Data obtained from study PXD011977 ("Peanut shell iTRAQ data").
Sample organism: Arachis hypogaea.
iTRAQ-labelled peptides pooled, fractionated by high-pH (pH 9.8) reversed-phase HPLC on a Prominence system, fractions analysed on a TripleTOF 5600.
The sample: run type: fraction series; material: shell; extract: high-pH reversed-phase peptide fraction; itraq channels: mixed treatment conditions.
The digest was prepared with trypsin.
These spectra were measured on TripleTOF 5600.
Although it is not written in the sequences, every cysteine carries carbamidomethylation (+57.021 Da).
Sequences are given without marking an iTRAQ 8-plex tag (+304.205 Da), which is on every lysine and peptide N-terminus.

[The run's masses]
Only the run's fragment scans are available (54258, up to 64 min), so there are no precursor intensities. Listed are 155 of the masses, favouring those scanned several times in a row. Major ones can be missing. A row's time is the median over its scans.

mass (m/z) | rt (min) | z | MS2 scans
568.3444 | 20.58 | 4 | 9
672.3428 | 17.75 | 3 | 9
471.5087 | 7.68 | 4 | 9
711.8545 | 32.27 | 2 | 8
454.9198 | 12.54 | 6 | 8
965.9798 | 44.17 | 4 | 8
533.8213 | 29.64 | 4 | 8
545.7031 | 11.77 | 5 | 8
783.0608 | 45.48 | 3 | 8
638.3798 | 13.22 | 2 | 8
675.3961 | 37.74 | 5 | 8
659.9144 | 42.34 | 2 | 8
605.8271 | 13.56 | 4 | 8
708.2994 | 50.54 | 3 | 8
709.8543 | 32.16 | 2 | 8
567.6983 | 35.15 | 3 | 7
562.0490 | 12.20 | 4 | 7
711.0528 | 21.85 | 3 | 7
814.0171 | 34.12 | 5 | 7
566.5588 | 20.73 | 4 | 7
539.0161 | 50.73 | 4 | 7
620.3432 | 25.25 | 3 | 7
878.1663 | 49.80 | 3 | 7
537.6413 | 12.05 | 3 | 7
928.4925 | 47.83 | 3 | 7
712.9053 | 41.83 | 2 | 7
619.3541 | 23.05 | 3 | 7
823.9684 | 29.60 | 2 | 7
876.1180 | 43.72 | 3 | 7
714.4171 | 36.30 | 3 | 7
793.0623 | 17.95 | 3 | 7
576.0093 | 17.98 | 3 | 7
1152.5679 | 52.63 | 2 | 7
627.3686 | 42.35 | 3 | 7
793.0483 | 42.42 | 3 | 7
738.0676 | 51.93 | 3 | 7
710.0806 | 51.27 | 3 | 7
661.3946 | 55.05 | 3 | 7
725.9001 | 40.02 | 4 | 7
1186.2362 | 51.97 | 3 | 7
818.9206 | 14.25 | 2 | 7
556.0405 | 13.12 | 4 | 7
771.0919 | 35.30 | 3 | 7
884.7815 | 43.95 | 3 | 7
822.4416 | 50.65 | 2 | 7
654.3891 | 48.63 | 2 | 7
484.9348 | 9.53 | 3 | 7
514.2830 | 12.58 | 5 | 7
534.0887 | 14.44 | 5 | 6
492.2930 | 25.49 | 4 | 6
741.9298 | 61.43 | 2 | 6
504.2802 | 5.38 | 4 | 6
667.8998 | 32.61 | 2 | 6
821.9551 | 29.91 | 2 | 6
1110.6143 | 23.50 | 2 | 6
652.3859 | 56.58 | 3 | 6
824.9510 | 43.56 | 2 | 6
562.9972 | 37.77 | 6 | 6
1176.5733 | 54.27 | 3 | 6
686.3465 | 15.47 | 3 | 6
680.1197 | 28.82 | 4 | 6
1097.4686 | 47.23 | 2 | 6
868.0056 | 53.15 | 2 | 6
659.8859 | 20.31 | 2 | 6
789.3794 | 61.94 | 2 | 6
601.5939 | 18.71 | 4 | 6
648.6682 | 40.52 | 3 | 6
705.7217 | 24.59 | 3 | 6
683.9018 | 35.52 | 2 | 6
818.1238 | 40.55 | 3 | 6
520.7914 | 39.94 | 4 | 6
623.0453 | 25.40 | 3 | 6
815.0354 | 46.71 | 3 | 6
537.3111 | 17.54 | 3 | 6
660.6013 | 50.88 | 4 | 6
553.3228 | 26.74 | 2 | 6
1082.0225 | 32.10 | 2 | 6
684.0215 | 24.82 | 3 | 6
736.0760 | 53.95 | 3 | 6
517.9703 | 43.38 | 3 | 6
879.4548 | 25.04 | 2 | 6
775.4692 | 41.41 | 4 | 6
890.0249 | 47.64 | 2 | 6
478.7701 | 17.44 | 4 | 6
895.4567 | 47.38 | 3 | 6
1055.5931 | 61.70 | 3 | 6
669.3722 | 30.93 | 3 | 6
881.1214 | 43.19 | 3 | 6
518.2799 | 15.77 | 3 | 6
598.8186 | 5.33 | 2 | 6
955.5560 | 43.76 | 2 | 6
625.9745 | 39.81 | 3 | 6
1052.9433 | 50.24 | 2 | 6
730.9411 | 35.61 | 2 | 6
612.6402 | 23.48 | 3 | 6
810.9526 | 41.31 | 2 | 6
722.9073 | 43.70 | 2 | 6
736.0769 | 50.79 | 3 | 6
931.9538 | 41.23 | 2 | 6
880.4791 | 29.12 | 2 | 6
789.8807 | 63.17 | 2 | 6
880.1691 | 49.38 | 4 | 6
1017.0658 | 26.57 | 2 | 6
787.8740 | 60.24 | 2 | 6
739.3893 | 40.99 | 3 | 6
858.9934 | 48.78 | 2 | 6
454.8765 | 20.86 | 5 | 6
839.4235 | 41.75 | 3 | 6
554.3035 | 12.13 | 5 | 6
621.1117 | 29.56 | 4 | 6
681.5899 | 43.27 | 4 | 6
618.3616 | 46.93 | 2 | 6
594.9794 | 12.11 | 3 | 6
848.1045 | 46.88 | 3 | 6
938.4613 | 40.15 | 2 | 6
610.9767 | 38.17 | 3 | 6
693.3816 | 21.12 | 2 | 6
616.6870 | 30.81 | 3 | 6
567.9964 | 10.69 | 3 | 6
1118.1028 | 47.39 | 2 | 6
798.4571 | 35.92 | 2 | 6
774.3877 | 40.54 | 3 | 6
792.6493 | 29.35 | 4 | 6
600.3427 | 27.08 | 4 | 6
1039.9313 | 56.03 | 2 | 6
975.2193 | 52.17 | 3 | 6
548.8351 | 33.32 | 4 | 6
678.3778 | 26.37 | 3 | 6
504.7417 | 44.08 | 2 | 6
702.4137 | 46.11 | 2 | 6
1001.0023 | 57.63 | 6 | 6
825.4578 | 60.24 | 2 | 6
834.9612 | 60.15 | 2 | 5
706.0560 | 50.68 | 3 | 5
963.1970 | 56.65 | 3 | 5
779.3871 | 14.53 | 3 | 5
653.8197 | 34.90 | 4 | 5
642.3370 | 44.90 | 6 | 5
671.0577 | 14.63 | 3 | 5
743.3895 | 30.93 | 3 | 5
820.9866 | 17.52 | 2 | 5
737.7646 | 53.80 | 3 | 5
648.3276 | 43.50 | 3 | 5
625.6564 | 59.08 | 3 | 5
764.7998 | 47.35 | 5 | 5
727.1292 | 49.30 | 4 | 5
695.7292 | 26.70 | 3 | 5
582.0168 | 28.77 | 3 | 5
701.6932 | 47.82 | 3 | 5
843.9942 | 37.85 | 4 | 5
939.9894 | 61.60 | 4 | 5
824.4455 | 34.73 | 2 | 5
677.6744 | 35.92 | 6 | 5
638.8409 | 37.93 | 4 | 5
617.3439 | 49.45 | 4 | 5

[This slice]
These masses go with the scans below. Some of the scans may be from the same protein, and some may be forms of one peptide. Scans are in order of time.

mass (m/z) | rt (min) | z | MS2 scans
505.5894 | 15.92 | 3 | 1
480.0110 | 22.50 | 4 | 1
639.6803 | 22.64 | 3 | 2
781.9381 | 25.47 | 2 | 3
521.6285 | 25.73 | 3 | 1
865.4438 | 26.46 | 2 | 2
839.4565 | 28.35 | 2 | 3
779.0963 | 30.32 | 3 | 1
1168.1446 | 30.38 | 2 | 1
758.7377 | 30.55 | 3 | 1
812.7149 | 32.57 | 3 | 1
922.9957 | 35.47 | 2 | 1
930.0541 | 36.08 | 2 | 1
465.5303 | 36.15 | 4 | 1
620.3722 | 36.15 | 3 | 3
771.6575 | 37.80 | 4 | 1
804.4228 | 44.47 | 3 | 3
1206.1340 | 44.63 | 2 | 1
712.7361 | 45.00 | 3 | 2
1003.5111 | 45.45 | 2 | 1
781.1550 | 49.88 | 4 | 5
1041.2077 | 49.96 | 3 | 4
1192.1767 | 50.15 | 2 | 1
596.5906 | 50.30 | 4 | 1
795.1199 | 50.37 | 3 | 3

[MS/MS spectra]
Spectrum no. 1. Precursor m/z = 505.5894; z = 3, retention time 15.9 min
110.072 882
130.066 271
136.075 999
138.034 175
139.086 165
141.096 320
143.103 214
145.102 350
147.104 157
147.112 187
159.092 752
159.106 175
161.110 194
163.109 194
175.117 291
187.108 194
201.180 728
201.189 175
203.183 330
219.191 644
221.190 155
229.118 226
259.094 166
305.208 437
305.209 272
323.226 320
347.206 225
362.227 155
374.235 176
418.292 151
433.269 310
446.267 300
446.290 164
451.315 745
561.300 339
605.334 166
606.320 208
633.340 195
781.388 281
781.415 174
Sequence: WDQGYDVTAR
Confidence in the match: confident, 99%
What each peak is: 136.075 -> immonium Y; 159.092 -> immonium W; 175.117 -> y1; 347.206 -> y3; 446.267 -> y4; 561.300 -> y5; 606.320 -> b2; 781.388 -> y7

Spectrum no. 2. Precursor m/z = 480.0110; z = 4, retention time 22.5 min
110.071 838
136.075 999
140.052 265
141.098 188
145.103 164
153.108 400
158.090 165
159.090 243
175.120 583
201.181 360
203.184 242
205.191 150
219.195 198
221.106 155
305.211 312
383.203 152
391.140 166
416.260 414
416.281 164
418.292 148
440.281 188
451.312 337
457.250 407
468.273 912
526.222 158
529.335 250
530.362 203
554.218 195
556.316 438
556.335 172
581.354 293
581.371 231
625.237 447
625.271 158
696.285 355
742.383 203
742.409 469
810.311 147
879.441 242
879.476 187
Sequence: YLINTEHWVGPQR
Confidence in the match: confident, 99%
What each peak is: 110.071 -> immonium H; 136.075 -> immonium Y; 158.090 -> y1-NH3; 159.090 -> immonium W; 175.120 -> y1; 305.211 -> tag ion; 383.203 -> y3-NH3; 440.281 -> a1; 457.250 -> y4; 468.273 -> b1; 556.316 -> y5; 581.354 -> b2; 742.409 -> y6; 879.476 -> y7

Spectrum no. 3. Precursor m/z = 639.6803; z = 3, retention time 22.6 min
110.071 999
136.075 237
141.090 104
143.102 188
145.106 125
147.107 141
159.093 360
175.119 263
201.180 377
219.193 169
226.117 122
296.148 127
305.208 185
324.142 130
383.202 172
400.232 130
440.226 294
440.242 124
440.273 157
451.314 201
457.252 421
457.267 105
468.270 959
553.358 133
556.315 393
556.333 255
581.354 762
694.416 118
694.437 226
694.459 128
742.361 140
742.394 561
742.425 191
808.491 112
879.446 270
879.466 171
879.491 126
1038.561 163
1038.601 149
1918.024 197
The same neutral mass as scan 2, in a different charge state and at about the same time. Recurring here: scan 2's b1, b2, y1, y4, y5, y6 and y7.
Sequence: YLINTEHWVGPQR
Confidence in the match: confident, 99%
What each peak is: 110.071 -> immonium H; 136.075 -> immonium Y; 159.093 -> immonium W; 175.119 -> y1; 226.117 -> internal PQ; 296.148 -> internal HW-CO; 305.208 -> tag ion; 324.142 -> internal HW; 383.202 -> y3-NH3; 400.232 -> y3; 440.226 -> y7++; 440.273 -> a1; 457.252 -> y4; 468.270 -> b1; 553.358 -> a2; 556.315 -> y5; 581.354 -> b2; 694.437 -> b3; 742.394 -> y6; 808.491 -> b4; 879.466 -> y7; 1038.561 -> b6

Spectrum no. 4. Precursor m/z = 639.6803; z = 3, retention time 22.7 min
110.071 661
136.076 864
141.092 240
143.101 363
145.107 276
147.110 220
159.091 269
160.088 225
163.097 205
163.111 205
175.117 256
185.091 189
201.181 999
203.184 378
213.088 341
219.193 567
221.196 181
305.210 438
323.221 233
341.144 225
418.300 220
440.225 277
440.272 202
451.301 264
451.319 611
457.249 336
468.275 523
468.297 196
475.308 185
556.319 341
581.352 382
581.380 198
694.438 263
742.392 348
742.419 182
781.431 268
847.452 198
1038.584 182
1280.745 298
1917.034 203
The same precursor as scan 3 and at about the same time. The peaks in common include scan 3's b2, b3, b6, y1, y4, y5, y6 and y7++.
Sequence: YLINTEHWVGPQR
Confidence in the match: confident, 99%
What each peak is: 110.071 -> immonium H; 136.076 -> immonium Y; 159.091 -> immonium W; 175.117 -> y1; 305.210 -> tag ion; 440.225 -> y7++; 440.272 -> a1; 457.249 -> y4; 468.275 -> b1; 556.319 -> y5; 581.352 -> b2; 694.438 -> b3; 742.392 -> y6; 1038.584 -> b6

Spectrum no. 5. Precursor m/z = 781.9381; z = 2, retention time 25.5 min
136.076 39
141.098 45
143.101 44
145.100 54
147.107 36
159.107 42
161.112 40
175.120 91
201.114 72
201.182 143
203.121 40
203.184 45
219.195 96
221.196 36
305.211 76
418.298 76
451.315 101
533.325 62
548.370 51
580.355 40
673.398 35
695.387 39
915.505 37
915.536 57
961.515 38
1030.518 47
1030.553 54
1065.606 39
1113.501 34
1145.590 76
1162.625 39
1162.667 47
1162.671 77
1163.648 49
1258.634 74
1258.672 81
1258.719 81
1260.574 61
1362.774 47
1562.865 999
Sequence: IDDEIASQVIR
Confidence in the match: confident, 99%
What each peak is: 175.120 -> y1; 305.211 -> tag ion; 418.298 -> b1; 533.325 -> b2; 673.398 -> y6; 915.536 -> y8; 961.515 -> b6; 1030.553 -> y9; 1145.590 -> y10; 1258.634 -> b9-NH3; 1562.865 -> prec

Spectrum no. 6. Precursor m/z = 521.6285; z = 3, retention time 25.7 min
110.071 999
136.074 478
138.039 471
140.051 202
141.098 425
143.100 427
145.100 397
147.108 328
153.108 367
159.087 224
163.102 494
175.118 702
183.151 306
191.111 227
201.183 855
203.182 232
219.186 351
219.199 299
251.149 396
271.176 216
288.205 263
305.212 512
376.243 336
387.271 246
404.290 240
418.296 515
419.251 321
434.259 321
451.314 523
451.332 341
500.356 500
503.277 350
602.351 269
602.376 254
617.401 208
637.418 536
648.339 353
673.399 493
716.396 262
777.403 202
Same neutral mass as scan 5, in a different charge state and at about the same time. Recurring here: that scan's b1, y1 and y6.
Sequence: IDDEIASQVIR
Confidence in the match: confident, 99%
What each peak is: 175.118 -> y1; 271.176 -> y2-NH3; 288.205 -> y2; 305.212 -> tag ion; 387.271 -> y3; 418.296 -> b1; 602.351 -> y5; 648.339 -> b3; 673.399 -> y6; 777.403 -> b4

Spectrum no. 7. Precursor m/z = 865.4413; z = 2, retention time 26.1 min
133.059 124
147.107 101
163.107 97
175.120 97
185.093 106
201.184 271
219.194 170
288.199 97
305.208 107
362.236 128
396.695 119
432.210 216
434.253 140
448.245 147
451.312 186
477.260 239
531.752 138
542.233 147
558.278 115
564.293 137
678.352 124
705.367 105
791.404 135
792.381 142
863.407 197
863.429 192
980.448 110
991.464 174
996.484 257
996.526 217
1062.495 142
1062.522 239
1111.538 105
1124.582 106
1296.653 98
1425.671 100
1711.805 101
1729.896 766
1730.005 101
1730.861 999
Sequence: EGDAFFVPDVSSR
Confidence in the match: probable, 90%
What each peak is: 175.120 -> y1; 434.253 -> b1; 448.245 -> y4; 1124.582 -> y10

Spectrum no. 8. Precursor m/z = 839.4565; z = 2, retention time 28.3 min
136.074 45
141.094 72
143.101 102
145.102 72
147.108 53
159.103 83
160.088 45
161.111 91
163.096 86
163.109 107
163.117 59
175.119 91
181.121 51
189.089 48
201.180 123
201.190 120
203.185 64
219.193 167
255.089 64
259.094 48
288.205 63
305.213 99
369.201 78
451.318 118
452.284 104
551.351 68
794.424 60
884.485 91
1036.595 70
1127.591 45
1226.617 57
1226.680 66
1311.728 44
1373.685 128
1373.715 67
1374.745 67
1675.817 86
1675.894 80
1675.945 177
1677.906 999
Sequence: FVQDELPQELR
Confidence in the match: confident, 99%
What each peak is: 175.119 -> y1; 288.205 -> y2; 305.213 -> tag ion; 452.284 -> b1; 551.351 -> b2; 794.424 -> b4; 884.485 -> y7; 1127.591 -> y9; 1226.617 -> y10; 1373.685 -> b9-NH3; 1677.906 -> prec

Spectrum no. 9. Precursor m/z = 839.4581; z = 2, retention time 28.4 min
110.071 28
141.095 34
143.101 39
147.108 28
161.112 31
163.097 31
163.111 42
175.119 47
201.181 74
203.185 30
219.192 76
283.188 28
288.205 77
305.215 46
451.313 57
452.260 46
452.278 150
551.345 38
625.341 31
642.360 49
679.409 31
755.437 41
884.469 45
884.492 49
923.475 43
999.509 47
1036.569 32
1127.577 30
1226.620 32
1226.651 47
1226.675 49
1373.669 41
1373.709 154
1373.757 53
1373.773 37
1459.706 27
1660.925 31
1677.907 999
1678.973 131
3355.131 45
Same precursor as scan 8 and at about the same time. The peaks in common include that scan's b1, b2, y1, y2, y7 and y9.
Sequence: FVQDELPQELR
Confidence in the match: confident, 99%
What each peak is: 175.119 -> y1; 288.205 -> y2; 305.215 -> tag ion; 452.278 -> b1; 551.345 -> b2; 625.341 -> y5-NH3; 642.360 -> y5; 679.409 -> b3; 755.437 -> y6; 884.492 -> y7; 923.475 -> b5; 999.509 -> y8; 1036.569 -> b6; 1127.577 -> y9; 1226.651 -> y10; 1373.669 -> b9-NH3; 1677.907 -> prec

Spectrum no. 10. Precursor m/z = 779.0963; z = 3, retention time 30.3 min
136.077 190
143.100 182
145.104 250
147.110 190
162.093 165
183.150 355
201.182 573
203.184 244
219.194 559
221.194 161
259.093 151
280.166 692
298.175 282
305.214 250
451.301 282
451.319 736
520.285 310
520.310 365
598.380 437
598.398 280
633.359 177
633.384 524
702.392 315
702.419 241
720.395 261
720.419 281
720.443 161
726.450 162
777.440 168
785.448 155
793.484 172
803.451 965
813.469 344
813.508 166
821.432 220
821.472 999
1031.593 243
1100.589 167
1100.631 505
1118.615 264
Sequence: GTGLSTPLSVSSMSQFK
Confidence in the match: confident, 99%
What each peak is: 280.166 -> internal PLS-H2O; 298.175 -> internal PLS; 305.214 -> tag ion; 451.319 -> y1; 520.310 -> b3; 598.380 -> y2; 633.384 -> b4; 702.419 -> b5-H2O; 720.419 -> b5; 726.450 -> y3; 803.451 -> b6-H2O; 813.469 -> y4; 821.472 -> b6; 1031.593 -> b8; 1100.589 -> y7-H2O; 1100.631 -> b9-H2O; 1118.615 -> b9

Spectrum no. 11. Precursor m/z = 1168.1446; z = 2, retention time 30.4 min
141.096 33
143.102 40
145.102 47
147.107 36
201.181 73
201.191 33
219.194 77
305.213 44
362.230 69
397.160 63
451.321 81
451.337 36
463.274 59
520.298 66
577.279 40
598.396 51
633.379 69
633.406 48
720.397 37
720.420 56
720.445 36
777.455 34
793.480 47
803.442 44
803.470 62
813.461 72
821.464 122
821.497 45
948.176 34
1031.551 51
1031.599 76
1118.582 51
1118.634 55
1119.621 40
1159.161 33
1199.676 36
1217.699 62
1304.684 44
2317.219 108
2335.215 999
The same neutral mass as scan 10, in a different charge state and at about the same time. Recurring here: scan 10's b3, b4, b5, b6, b8, b9, y1 and y4.
Sequence: GTGLSTPLSVSSMSQFK
Confidence in the match: confident, 99%
What each peak is: 305.213 -> tag ion; 362.230 -> b1; 451.321 -> y1; 463.274 -> b2; 520.298 -> b3; 598.396 -> y2; 633.379 -> b4; 720.420 -> b5; 803.470 -> b6-H2O; 813.461 -> y4; 821.464 -> b6; 1031.551 -> y6; 1031.599 -> b8; 1118.582 -> y7; 1118.634 -> b9; 1159.161 -> prec-H2O++; 1199.676 -> b10-H2O; 1217.699 -> b10; 1304.684 -> y9

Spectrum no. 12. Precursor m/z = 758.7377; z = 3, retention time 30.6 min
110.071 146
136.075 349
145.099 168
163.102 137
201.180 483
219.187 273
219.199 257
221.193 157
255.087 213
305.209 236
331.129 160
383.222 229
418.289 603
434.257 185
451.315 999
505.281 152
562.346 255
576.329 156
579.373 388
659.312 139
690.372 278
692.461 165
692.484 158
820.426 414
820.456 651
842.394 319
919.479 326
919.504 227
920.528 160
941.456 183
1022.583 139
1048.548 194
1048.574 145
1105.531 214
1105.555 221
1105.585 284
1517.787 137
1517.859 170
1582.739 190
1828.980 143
Sequence: ISEADVEGFSNELQK
Confidence in the match: confident, 99%
What each peak is: 305.209 -> tag ion; 418.289 -> b1; 451.315 -> y1; 562.346 -> y2-NH3; 576.329 -> y7-H2O++; 579.373 -> y2; 692.461 -> y3; 820.426 -> b5; 919.504 -> b6; 1022.583 -> y6; 1048.548 -> b7; 1105.555 -> b8; 1582.739 -> b12

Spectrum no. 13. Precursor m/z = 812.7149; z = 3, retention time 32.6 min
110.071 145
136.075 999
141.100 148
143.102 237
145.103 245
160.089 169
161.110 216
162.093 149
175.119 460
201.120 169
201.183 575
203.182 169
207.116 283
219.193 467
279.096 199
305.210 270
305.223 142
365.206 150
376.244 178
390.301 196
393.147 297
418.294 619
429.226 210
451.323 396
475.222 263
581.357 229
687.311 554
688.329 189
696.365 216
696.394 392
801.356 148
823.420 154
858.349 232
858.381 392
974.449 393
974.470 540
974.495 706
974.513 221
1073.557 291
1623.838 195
Sequence: MCFDLNDYVDTCFK
Confidence in the match: possible, 55%
Other contenders: other (possible, 45%)
What each peak is: 136.075 -> immonium Y; 451.323 -> y1; 581.357 -> y2-NH3; 858.381 -> b4; 974.495 -> y5; 1073.557 -> y6

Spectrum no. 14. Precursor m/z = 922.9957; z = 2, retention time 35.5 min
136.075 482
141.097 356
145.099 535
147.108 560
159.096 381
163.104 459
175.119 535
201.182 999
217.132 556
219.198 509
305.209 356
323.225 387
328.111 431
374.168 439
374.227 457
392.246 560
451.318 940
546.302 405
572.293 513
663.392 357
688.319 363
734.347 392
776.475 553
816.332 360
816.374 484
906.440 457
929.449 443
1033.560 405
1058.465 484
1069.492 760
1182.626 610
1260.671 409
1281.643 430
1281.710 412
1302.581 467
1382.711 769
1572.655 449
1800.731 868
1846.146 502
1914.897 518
Sequence: SATVLYEQAANAFR
Confidence in the match: confident, 99%
What each peak is: 136.075 -> immonium Y; 175.119 -> y1; 305.209 -> tag ion; 392.246 -> b1; 663.392 -> b4; 776.475 -> b5; 906.440 -> y8; 1069.492 -> y9; 1281.643 -> y11; 1382.711 -> y12

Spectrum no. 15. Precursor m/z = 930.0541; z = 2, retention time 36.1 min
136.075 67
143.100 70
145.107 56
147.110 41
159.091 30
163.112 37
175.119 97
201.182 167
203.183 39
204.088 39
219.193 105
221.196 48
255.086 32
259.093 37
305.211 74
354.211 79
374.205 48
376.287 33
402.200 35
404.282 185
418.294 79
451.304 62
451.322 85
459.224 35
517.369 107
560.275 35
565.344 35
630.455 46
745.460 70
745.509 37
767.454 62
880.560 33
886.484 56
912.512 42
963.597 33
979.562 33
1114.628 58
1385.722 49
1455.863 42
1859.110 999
Sequence: VLLDSFISTQK
Confidence in the match: confident, 99%
What each peak is: 376.287 -> a1; 404.282 -> b1; 451.322 -> y1; 517.369 -> b2; 630.455 -> b3; 767.454 -> y4; 979.562 -> b6; 1114.628 -> y7; 1455.863 -> y10; 1859.110 -> prec

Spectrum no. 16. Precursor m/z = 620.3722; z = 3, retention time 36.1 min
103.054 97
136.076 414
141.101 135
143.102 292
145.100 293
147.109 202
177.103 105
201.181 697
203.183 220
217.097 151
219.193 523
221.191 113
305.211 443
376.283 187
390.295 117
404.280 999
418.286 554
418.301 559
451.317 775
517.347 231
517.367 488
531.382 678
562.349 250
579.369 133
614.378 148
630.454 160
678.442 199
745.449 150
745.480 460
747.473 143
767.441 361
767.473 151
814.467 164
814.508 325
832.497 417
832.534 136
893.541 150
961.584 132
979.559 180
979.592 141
Same neutral mass as scan 15, in a different charge state and at about the same time. Recurring here: scan 15's b1, b2, b3, y1 and y4.
Sequence: VLLDSFISTQK
Confidence in the match: confident, 99%
What each peak is: 305.211 -> tag ion; 376.283 -> a1; 404.280 -> b1; 451.317 -> y1; 517.367 -> b2; 562.349 -> y2-NH3; 579.369 -> y2; 614.378 -> prec-H2O+++; 630.454 -> b3; 745.480 -> b4; 767.441 -> y4; 814.508 -> b5-H2O; 832.497 -> b5; 961.584 -> b6-H2O; 979.592 -> b6

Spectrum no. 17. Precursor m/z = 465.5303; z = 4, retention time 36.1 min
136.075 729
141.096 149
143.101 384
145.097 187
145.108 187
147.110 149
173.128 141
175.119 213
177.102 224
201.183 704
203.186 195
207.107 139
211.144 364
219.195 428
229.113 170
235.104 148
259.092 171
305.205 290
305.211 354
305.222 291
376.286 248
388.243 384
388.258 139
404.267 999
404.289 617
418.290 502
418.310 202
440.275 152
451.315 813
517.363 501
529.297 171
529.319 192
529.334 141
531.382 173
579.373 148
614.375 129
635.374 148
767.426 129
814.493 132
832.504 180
Same neutral mass as scan 16, in a different charge state and at about the same time. Recurring here: that scan's b2, b5, y1 and y2.
Sequence: VLLDSFISTQK
Confidence in the match: confident, 98%
What each peak is: 305.211 -> tag ion; 376.286 -> a1; 451.315 -> y1; 517.363 -> b2; 579.373 -> y2; 814.493 -> b5-H2O; 832.504 -> b5

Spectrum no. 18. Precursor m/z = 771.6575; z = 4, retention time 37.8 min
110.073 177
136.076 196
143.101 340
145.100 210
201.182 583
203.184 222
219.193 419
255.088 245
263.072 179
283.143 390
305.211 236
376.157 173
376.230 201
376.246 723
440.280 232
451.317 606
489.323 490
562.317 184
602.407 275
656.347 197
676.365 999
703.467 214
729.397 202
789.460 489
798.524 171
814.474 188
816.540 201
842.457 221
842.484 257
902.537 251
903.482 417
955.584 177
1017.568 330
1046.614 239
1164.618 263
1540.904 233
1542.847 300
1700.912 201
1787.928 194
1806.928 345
Sequence: AWNIIDM[+15.9949]IPGQATGAYSHSQGIK picked at isotope +1
Confidence in the match: probable, 85%
Other contenders: other (unlikely, 15%)
What each peak is: 110.073 -> immonium H; 136.076 -> immonium Y; 305.211 -> tag ion; 376.157 -> internal IDM[+15.9949]; 376.246 -> b1; 451.317 -> y1; 676.365 -> b3; 789.460 -> b4; 902.537 -> b5; 903.482 -> y15++; 1017.568 -> b6; 1164.618 -> b7; 1787.928 -> y15-H2O

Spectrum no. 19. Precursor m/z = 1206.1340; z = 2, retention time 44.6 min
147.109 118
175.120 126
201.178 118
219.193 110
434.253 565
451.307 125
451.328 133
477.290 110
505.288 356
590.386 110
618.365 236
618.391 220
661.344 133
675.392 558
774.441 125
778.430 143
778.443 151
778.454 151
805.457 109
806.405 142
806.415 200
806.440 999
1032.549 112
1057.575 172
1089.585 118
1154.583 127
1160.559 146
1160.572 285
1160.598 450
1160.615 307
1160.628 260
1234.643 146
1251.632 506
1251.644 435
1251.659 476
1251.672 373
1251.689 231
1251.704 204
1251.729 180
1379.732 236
Sequence: EALGMPEGAPPPWLINMQR
Confidence in the match: confident, 99%
What each peak is: 175.120 -> y1; 434.253 -> b1; 477.290 -> a2; 505.288 -> b2; 590.386 -> a3; 618.365 -> b3; 661.344 -> y5; 675.392 -> b4; 774.441 -> y6; 778.443 -> a5; 806.440 -> b5; 1032.549 -> b7; 1057.575 -> y8; 1160.598 -> b9; 1234.643 -> y10-NH3; 1251.672 -> y10; 1379.732 -> y12

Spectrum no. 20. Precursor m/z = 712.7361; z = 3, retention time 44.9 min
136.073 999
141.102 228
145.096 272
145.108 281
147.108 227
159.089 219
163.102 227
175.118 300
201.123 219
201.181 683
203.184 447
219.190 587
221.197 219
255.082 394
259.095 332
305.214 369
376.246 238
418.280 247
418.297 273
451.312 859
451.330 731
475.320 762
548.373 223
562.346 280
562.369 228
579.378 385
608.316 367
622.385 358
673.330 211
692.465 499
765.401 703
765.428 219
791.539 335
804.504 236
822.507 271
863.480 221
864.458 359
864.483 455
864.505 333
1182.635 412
Sequence: LMTDVFGNYVIQK
Confidence in the match: confident, 99%
What each peak is: 136.073 -> immonium Y; 305.214 -> tag ion; 418.297 -> b1; 451.312 -> y1; 562.346 -> y2-NH3; 579.378 -> y2; 622.385 -> a3; 692.465 -> y3; 765.401 -> b4; 791.539 -> y4; 864.483 -> b5; 1182.635 -> b8

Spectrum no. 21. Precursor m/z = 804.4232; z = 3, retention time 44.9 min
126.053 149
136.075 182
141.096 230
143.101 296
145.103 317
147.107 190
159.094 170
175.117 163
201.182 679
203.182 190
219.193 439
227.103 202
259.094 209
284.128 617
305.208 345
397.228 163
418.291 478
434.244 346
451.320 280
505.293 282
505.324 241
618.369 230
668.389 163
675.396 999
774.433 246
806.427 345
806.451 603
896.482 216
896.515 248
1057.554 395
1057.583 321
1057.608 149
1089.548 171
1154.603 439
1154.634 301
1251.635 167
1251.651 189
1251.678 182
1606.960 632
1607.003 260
Same neutral mass as scan 19, at another charge and at about the same time. The peaks in common include scan 19's b2, b3, b4, b5, y1, y6, y8 and y10.
Sequence: EALGMPEGAPPPWLINMQR
Confidence in the match: confident, 99%
What each peak is: 159.094 -> immonium W; 175.117 -> y1; 305.208 -> tag ion; 434.244 -> b1; 505.293 -> b2; 618.369 -> b3; 675.396 -> b4; 774.433 -> y6; 806.427 -> b5; 1057.554 -> y8; 1089.548 -> b8; 1154.603 -> y9; 1251.678 -> y10

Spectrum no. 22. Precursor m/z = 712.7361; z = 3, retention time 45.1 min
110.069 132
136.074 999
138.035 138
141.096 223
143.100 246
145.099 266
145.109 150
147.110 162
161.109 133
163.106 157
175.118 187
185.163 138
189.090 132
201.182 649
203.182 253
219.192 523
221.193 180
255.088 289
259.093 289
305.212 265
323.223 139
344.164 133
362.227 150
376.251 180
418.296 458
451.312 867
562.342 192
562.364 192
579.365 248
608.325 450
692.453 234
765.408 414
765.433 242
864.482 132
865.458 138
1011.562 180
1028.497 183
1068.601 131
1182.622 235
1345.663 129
Same precursor as scan 20 and at about the same time. Shared peaks include that scan's b1, b4, b5, b8, y1 and y3.
Sequence: LMTDVFGNYVIQK
Confidence in the match: confident, 99%
What each peak is: 136.074 -> immonium Y; 305.212 -> tag ion; 418.296 -> b1; 451.312 -> y1; 562.342 -> y2-NH3; 692.453 -> y3; 765.408 -> b4; 864.482 -> b5; 1011.562 -> b6; 1068.601 -> prec++; 1182.622 -> b8; 1345.663 -> b9

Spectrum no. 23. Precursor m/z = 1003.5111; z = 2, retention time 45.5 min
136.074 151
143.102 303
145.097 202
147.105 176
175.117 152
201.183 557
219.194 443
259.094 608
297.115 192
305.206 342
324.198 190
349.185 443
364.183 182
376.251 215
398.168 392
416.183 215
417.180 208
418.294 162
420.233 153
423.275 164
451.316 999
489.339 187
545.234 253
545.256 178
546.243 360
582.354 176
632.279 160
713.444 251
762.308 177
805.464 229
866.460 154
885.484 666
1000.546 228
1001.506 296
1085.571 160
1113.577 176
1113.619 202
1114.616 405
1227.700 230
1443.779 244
Sequence: unknown

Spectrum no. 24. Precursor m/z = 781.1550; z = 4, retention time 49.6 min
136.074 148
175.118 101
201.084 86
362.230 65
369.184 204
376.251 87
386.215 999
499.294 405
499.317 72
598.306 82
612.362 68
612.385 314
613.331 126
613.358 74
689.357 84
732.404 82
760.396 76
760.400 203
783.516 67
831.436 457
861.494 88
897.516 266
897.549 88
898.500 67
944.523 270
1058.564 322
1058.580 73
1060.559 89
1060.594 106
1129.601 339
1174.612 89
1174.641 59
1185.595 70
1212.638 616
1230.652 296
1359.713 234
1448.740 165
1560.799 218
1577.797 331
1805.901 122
Sequence: GHNFALNATFAEIDAANYDGLLLPGGR
Confidence in the match: confident, 99%
What each peak is: 136.074 -> immonium Y; 175.118 -> y1; 362.230 -> b1; 369.184 -> y4-NH3; 386.215 -> y4; 499.294 -> b2; 612.385 -> y6; 613.331 -> b3; 689.357 -> b10++; 732.404 -> a4; 760.400 -> b4; 831.436 -> b5; 897.516 -> y9; 944.523 -> b6; 1058.564 -> b7; 1060.594 -> y10; 1129.601 -> b8; 1174.612 -> y11; 1212.638 -> b9-H2O; 1230.652 -> b9; 1359.713 -> b10-H2O; 1448.740 -> b11; 1560.799 -> b12-NH3; 1577.797 -> b12; 1805.901 -> b14

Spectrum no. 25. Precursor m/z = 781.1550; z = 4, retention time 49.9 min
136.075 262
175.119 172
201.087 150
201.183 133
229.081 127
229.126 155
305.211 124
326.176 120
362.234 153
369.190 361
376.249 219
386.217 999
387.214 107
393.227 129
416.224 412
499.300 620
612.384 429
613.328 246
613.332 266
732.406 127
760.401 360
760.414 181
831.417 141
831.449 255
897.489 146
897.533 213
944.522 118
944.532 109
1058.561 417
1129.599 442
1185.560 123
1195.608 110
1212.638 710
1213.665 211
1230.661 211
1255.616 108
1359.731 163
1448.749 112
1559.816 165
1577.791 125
The same precursor as scan 24 and at about the same time. Shared peaks include scan 24's b7, b8, b9, b11, b12, y1, y4 and y6.
Sequence: GHNFALNATFAEIDAANYDGLLLPGGR
Confidence in the match: confident, 99%
What each peak is: 136.075 -> immonium Y; 175.119 -> y1; 201.087 -> internal AE; 305.211 -> tag ion; 362.234 -> b1; 369.190 -> y4-NH3; 386.217 -> y4; 416.224 -> b5++; 499.300 -> b2; 612.384 -> y6; 613.332 -> b3; 732.406 -> a4; 760.401 -> b4; 831.449 -> b5; 944.522 -> b6; 1058.561 -> b7; 1129.599 -> b8; 1212.638 -> b9-H2O; 1230.661 -> b9; 1255.616 -> b21++; 1359.731 -> b10-H2O; 1448.749 -> b11; 1559.816 -> b12-H2O; 1577.791 -> b12

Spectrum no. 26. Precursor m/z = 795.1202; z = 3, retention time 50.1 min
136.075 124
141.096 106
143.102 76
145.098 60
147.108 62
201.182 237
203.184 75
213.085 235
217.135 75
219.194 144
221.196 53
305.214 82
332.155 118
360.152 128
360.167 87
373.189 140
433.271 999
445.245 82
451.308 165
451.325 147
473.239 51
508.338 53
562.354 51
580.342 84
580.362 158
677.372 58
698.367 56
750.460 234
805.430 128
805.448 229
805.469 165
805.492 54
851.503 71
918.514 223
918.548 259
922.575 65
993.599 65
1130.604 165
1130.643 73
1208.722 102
Sequence: QPFQLPDFIAATGIEK
Confidence in the match: confident, 99%
What each peak is: 213.085 -> internal PD; 305.214 -> tag ion; 373.189 -> internal PFQ; 433.271 -> b1; 451.325 -> y1; 473.239 -> internal LPDF; 562.354 -> y2-H2O; 580.362 -> y2; 750.460 -> y4; 805.448 -> b4; 851.503 -> y5; 918.514 -> y14-H2O++; 918.548 -> b5; 993.599 -> y7; 1130.604 -> b7

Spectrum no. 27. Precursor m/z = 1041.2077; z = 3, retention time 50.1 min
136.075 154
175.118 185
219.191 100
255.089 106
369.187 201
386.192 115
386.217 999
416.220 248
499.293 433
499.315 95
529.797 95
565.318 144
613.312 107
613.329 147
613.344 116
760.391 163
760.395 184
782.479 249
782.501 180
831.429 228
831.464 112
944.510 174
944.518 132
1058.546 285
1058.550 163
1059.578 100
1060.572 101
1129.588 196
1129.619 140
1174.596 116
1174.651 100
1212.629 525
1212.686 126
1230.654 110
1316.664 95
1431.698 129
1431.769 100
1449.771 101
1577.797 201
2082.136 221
Same neutral mass as scan 24, at another charge. Recurring here: that scan's b7, b8, b9, b12, y1, y4, y10 and y11.
Sequence: GHNFALNATFAEIDAANYDGLLLPGGR
Confidence in the match: confident, 99%
What each peak is: 136.075 -> immonium Y; 175.118 -> y1; 369.187 -> y4-NH3; 386.217 -> y4; 416.220 -> b5++; 499.293 -> b2; 529.797 -> b7++; 613.329 -> b3; 760.395 -> b4; 782.479 -> y8; 831.429 -> b5; 944.518 -> b6; 1058.550 -> b7; 1060.572 -> y10; 1129.619 -> b8; 1174.596 -> y11; 1212.629 -> b9-H2O; 1230.654 -> b9; 1316.664 -> y13; 1431.698 -> y14; 1577.797 -> b12

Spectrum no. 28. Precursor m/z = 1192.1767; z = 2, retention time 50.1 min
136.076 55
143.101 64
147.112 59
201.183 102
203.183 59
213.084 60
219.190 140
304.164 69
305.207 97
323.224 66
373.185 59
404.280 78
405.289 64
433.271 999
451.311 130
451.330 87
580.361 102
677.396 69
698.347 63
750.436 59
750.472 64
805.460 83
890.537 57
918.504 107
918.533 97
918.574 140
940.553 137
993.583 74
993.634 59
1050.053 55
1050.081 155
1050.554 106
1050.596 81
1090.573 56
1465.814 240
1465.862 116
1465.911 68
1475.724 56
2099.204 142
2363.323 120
The same neutral mass as scan 26, at another charge and at about the same time. The peaks in common include scan 26's b1, b4, b5, y2, y4 and y7.
Sequence: QPFQLPDFIAATGIEK
Confidence in the match: confident, 99%
What each peak is: 373.185 -> internal PFQ; 433.271 -> b1; 451.311 -> y1; 580.361 -> y2; 677.396 -> b3; 698.347 -> internal PFQLPD; 750.472 -> y4; 805.460 -> b4; 890.537 -> a5; 918.504 -> y14-H2O++; 918.533 -> b5; 993.583 -> y7; 1465.814 -> y11

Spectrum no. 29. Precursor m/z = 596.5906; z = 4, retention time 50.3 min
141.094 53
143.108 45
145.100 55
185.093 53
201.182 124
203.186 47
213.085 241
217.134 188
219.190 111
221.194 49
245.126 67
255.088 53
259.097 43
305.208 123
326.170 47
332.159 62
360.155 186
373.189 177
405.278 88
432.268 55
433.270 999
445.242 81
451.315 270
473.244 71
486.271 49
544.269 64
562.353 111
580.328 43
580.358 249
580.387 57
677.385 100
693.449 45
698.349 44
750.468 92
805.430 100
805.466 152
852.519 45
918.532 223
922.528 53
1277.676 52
The same neutral mass as scan 26, in a different charge state and at about the same time. Recurring here: that scan's b1, b4, b5, y1, y2 and y4.
Sequence: QPFQLPDFIAATGIEK
Confidence in the match: confident, 99%
What each peak is: 185.093 -> internal PD-CO; 213.085 -> internal PD; 217.134 -> internal PF-CO; 245.126 -> internal PF; 326.170 -> internal LPD; 360.155 -> internal PDF; 373.189 -> internal PFQ; 405.278 -> a1; 433.270 -> b1; 451.315 -> y1; 486.271 -> internal PFQL; 562.353 -> y2-H2O; 580.358 -> y2; 677.385 -> b3; 693.449 -> y3; 698.349 -> internal PFQLPD; 750.468 -> y4; 805.466 -> b4; 918.532 -> b5; 1277.676 -> b8

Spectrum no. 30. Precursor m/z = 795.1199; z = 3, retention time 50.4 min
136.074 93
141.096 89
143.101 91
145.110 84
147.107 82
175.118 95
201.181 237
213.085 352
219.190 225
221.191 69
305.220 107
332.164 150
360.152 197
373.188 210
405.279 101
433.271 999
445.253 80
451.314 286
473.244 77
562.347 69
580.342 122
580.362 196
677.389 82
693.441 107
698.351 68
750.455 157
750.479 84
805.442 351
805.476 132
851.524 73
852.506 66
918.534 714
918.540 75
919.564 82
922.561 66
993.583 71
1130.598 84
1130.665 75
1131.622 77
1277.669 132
The same precursor as scan 26 and at about the same time. The peaks in common include scan 26's b1, b4, b5, b7, y1, y2, y4 and y7.
Sequence: QPFQLPDFIAATGIEK
Confidence in the match: confident, 99%
What each peak is: 213.085 -> internal PD; 360.152 -> internal PDF; 373.188 -> internal PFQ; 405.279 -> a1; 433.271 -> b1; 451.314 -> y1; 562.347 -> y2-H2O; 580.362 -> y2; 677.389 -> b3; 693.441 -> y3; 698.351 -> internal PFQLPD; 750.455 -> y4; 805.442 -> b4; 851.524 -> y5; 918.534 -> b5; 922.561 -> y6; 993.583 -> y7; 1130.598 -> b7; 1277.669 -> b8

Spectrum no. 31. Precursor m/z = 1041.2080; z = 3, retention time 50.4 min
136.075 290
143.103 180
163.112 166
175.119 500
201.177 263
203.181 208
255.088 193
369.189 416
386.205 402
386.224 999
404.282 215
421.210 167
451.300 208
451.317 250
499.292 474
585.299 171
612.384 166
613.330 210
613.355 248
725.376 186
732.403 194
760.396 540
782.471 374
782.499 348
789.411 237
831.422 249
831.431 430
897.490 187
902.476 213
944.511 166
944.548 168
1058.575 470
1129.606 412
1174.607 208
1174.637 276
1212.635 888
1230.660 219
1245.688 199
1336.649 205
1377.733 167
The same precursor as scan 27 and at about the same time. Shared peaks include that scan's b3, b4, b5, b6, b8, b9, y1 and y11.
Sequence: GHNFALNATFAEIDAANYDGLLLPGGR
Confidence in the match: confident, 99%
What each peak is: 136.075 -> immonium Y; 175.119 -> y1; 369.189 -> y4-NH3; 499.292 -> b2; 612.384 -> y6; 613.330 -> b3; 760.396 -> b4; 782.499 -> y8; 789.411 -> b12++; 831.431 -> b5; 944.511 -> b6; 1058.575 -> b7; 1129.606 -> b8; 1174.607 -> y11; 1212.635 -> b9-H2O; 1230.660 -> b9; 1377.733 -> b10

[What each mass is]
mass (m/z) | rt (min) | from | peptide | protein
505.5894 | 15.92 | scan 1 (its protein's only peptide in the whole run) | WDQGYDVTAR | Basic secretory protease (A0A444XWF7) (rests on one peptide)
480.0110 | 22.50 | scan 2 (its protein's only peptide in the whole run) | YLINTEHWVGPQR | Lysosomal Pro-X carboxypeptidase (A0A445ESM2) (rests on one peptide)
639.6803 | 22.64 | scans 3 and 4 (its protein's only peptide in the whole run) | YLINTEHWVGPQR | Lysosomal Pro-X carboxypeptidase (A0A445ESM2) (rests on one peptide)
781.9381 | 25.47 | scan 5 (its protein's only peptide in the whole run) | IDDEIASQVIR | Lachrymatory-factor synthase (A0A444YUC9) (rests on one peptide)
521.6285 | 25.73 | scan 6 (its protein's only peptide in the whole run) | IDDEIASQVIR | Lachrymatory-factor synthase (A0A444YUC9) (rests on one peptide)
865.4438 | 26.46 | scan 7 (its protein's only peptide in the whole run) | EGDAFFVPDVSSR | CRM domain-containing protein (A0A444Z0H3) (rests on one peptide)
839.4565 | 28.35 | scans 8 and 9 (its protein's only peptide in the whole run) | FVQDELPQELR | Sulfotransferase domain-containing protein (A0A445EUR5) (rests on one peptide)
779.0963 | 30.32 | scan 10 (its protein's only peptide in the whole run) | GTGLSTPLSVSSMSQFK | AB hydrolase-1 domain-containing protein (A0A444ZMU5) (rests on one peptide)
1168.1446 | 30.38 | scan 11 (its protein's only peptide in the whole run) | GTGLSTPLSVSSMSQFK | AB hydrolase-1 domain-containing protein (A0A444ZMU5) (rests on one peptide)
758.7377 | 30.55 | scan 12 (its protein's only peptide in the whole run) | ISEADVEGFSNELQK | 3-methyl-2-oxobutanoate hydroxymethyltransferase (A0A445D8F8) (rests on one peptide)
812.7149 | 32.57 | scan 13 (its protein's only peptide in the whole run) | MCFDLNDYVDTCFK (uncertain) | SWIM-type domain-containing protein (A0A444X6N5), if the peptide is right (rests on one peptide)
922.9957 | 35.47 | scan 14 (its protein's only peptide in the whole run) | SATVLYEQAANAFR | Gamma-soluble NSF attachment protein (A0A445DVJ3) (rests on one peptide)
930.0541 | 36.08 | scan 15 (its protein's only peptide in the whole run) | VLLDSFISTQK | DNA replication licensing factor MCM2 (A0A445EM19) (rests on one peptide)
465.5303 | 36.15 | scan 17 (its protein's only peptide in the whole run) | VLLDSFISTQK | DNA replication licensing factor MCM2 (A0A445EM19) (rests on one peptide)
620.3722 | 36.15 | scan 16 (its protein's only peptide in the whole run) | VLLDSFISTQK | DNA replication licensing factor MCM2 (A0A445EM19) (rests on one peptide)
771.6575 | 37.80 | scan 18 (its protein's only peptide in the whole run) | AWNIIDM[+15.9949]IPGQATGAYSHSQGIK picked at isotope +1 | alanine transaminase (A0A445EHH3) (rests on one peptide)
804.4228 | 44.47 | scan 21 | EALGMPEGAPPPWLINMQR | PSP proline-rich domain-containing protein (A0A444WYE0)
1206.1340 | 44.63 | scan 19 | EALGMPEGAPPPWLINMQR | PSP proline-rich domain-containing protein (A0A444WYE0)
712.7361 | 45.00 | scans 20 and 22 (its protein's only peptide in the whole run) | LMTDVFGNYVIQK | PUM-HD domain-containing protein (A0A444ZI14) (rests on one peptide)
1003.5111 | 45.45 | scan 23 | unassigned | -
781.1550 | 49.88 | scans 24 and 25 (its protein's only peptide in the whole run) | GHNFALNATFAEIDAANYDGLLLPGGR | DJ-1/PfpI domain-containing protein (A0A445DQ50) (rests on one peptide)
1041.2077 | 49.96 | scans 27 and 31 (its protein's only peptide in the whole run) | GHNFALNATFAEIDAANYDGLLLPGGR | DJ-1/PfpI domain-containing protein (A0A445DQ50) (rests on one peptide)
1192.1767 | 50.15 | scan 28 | QPFQLPDFIAATGIEK | PSP proline-rich domain-containing protein (A0A444WYE0)
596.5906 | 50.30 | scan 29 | QPFQLPDFIAATGIEK | PSP proline-rich domain-containing protein (A0A444WYE0)
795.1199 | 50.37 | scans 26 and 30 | QPFQLPDFIAATGIEK | PSP proline-rich domain-containing protein (A0A444WYE0)

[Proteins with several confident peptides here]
- Scans 19, 21, 26, 28, 29 and 30: 2 peptides of PSP proline-rich domain-containing protein (Ahy_B10g101019, A0A444WYE0). These scans cover residues 189-204 and 284-302 of its 1058 residues.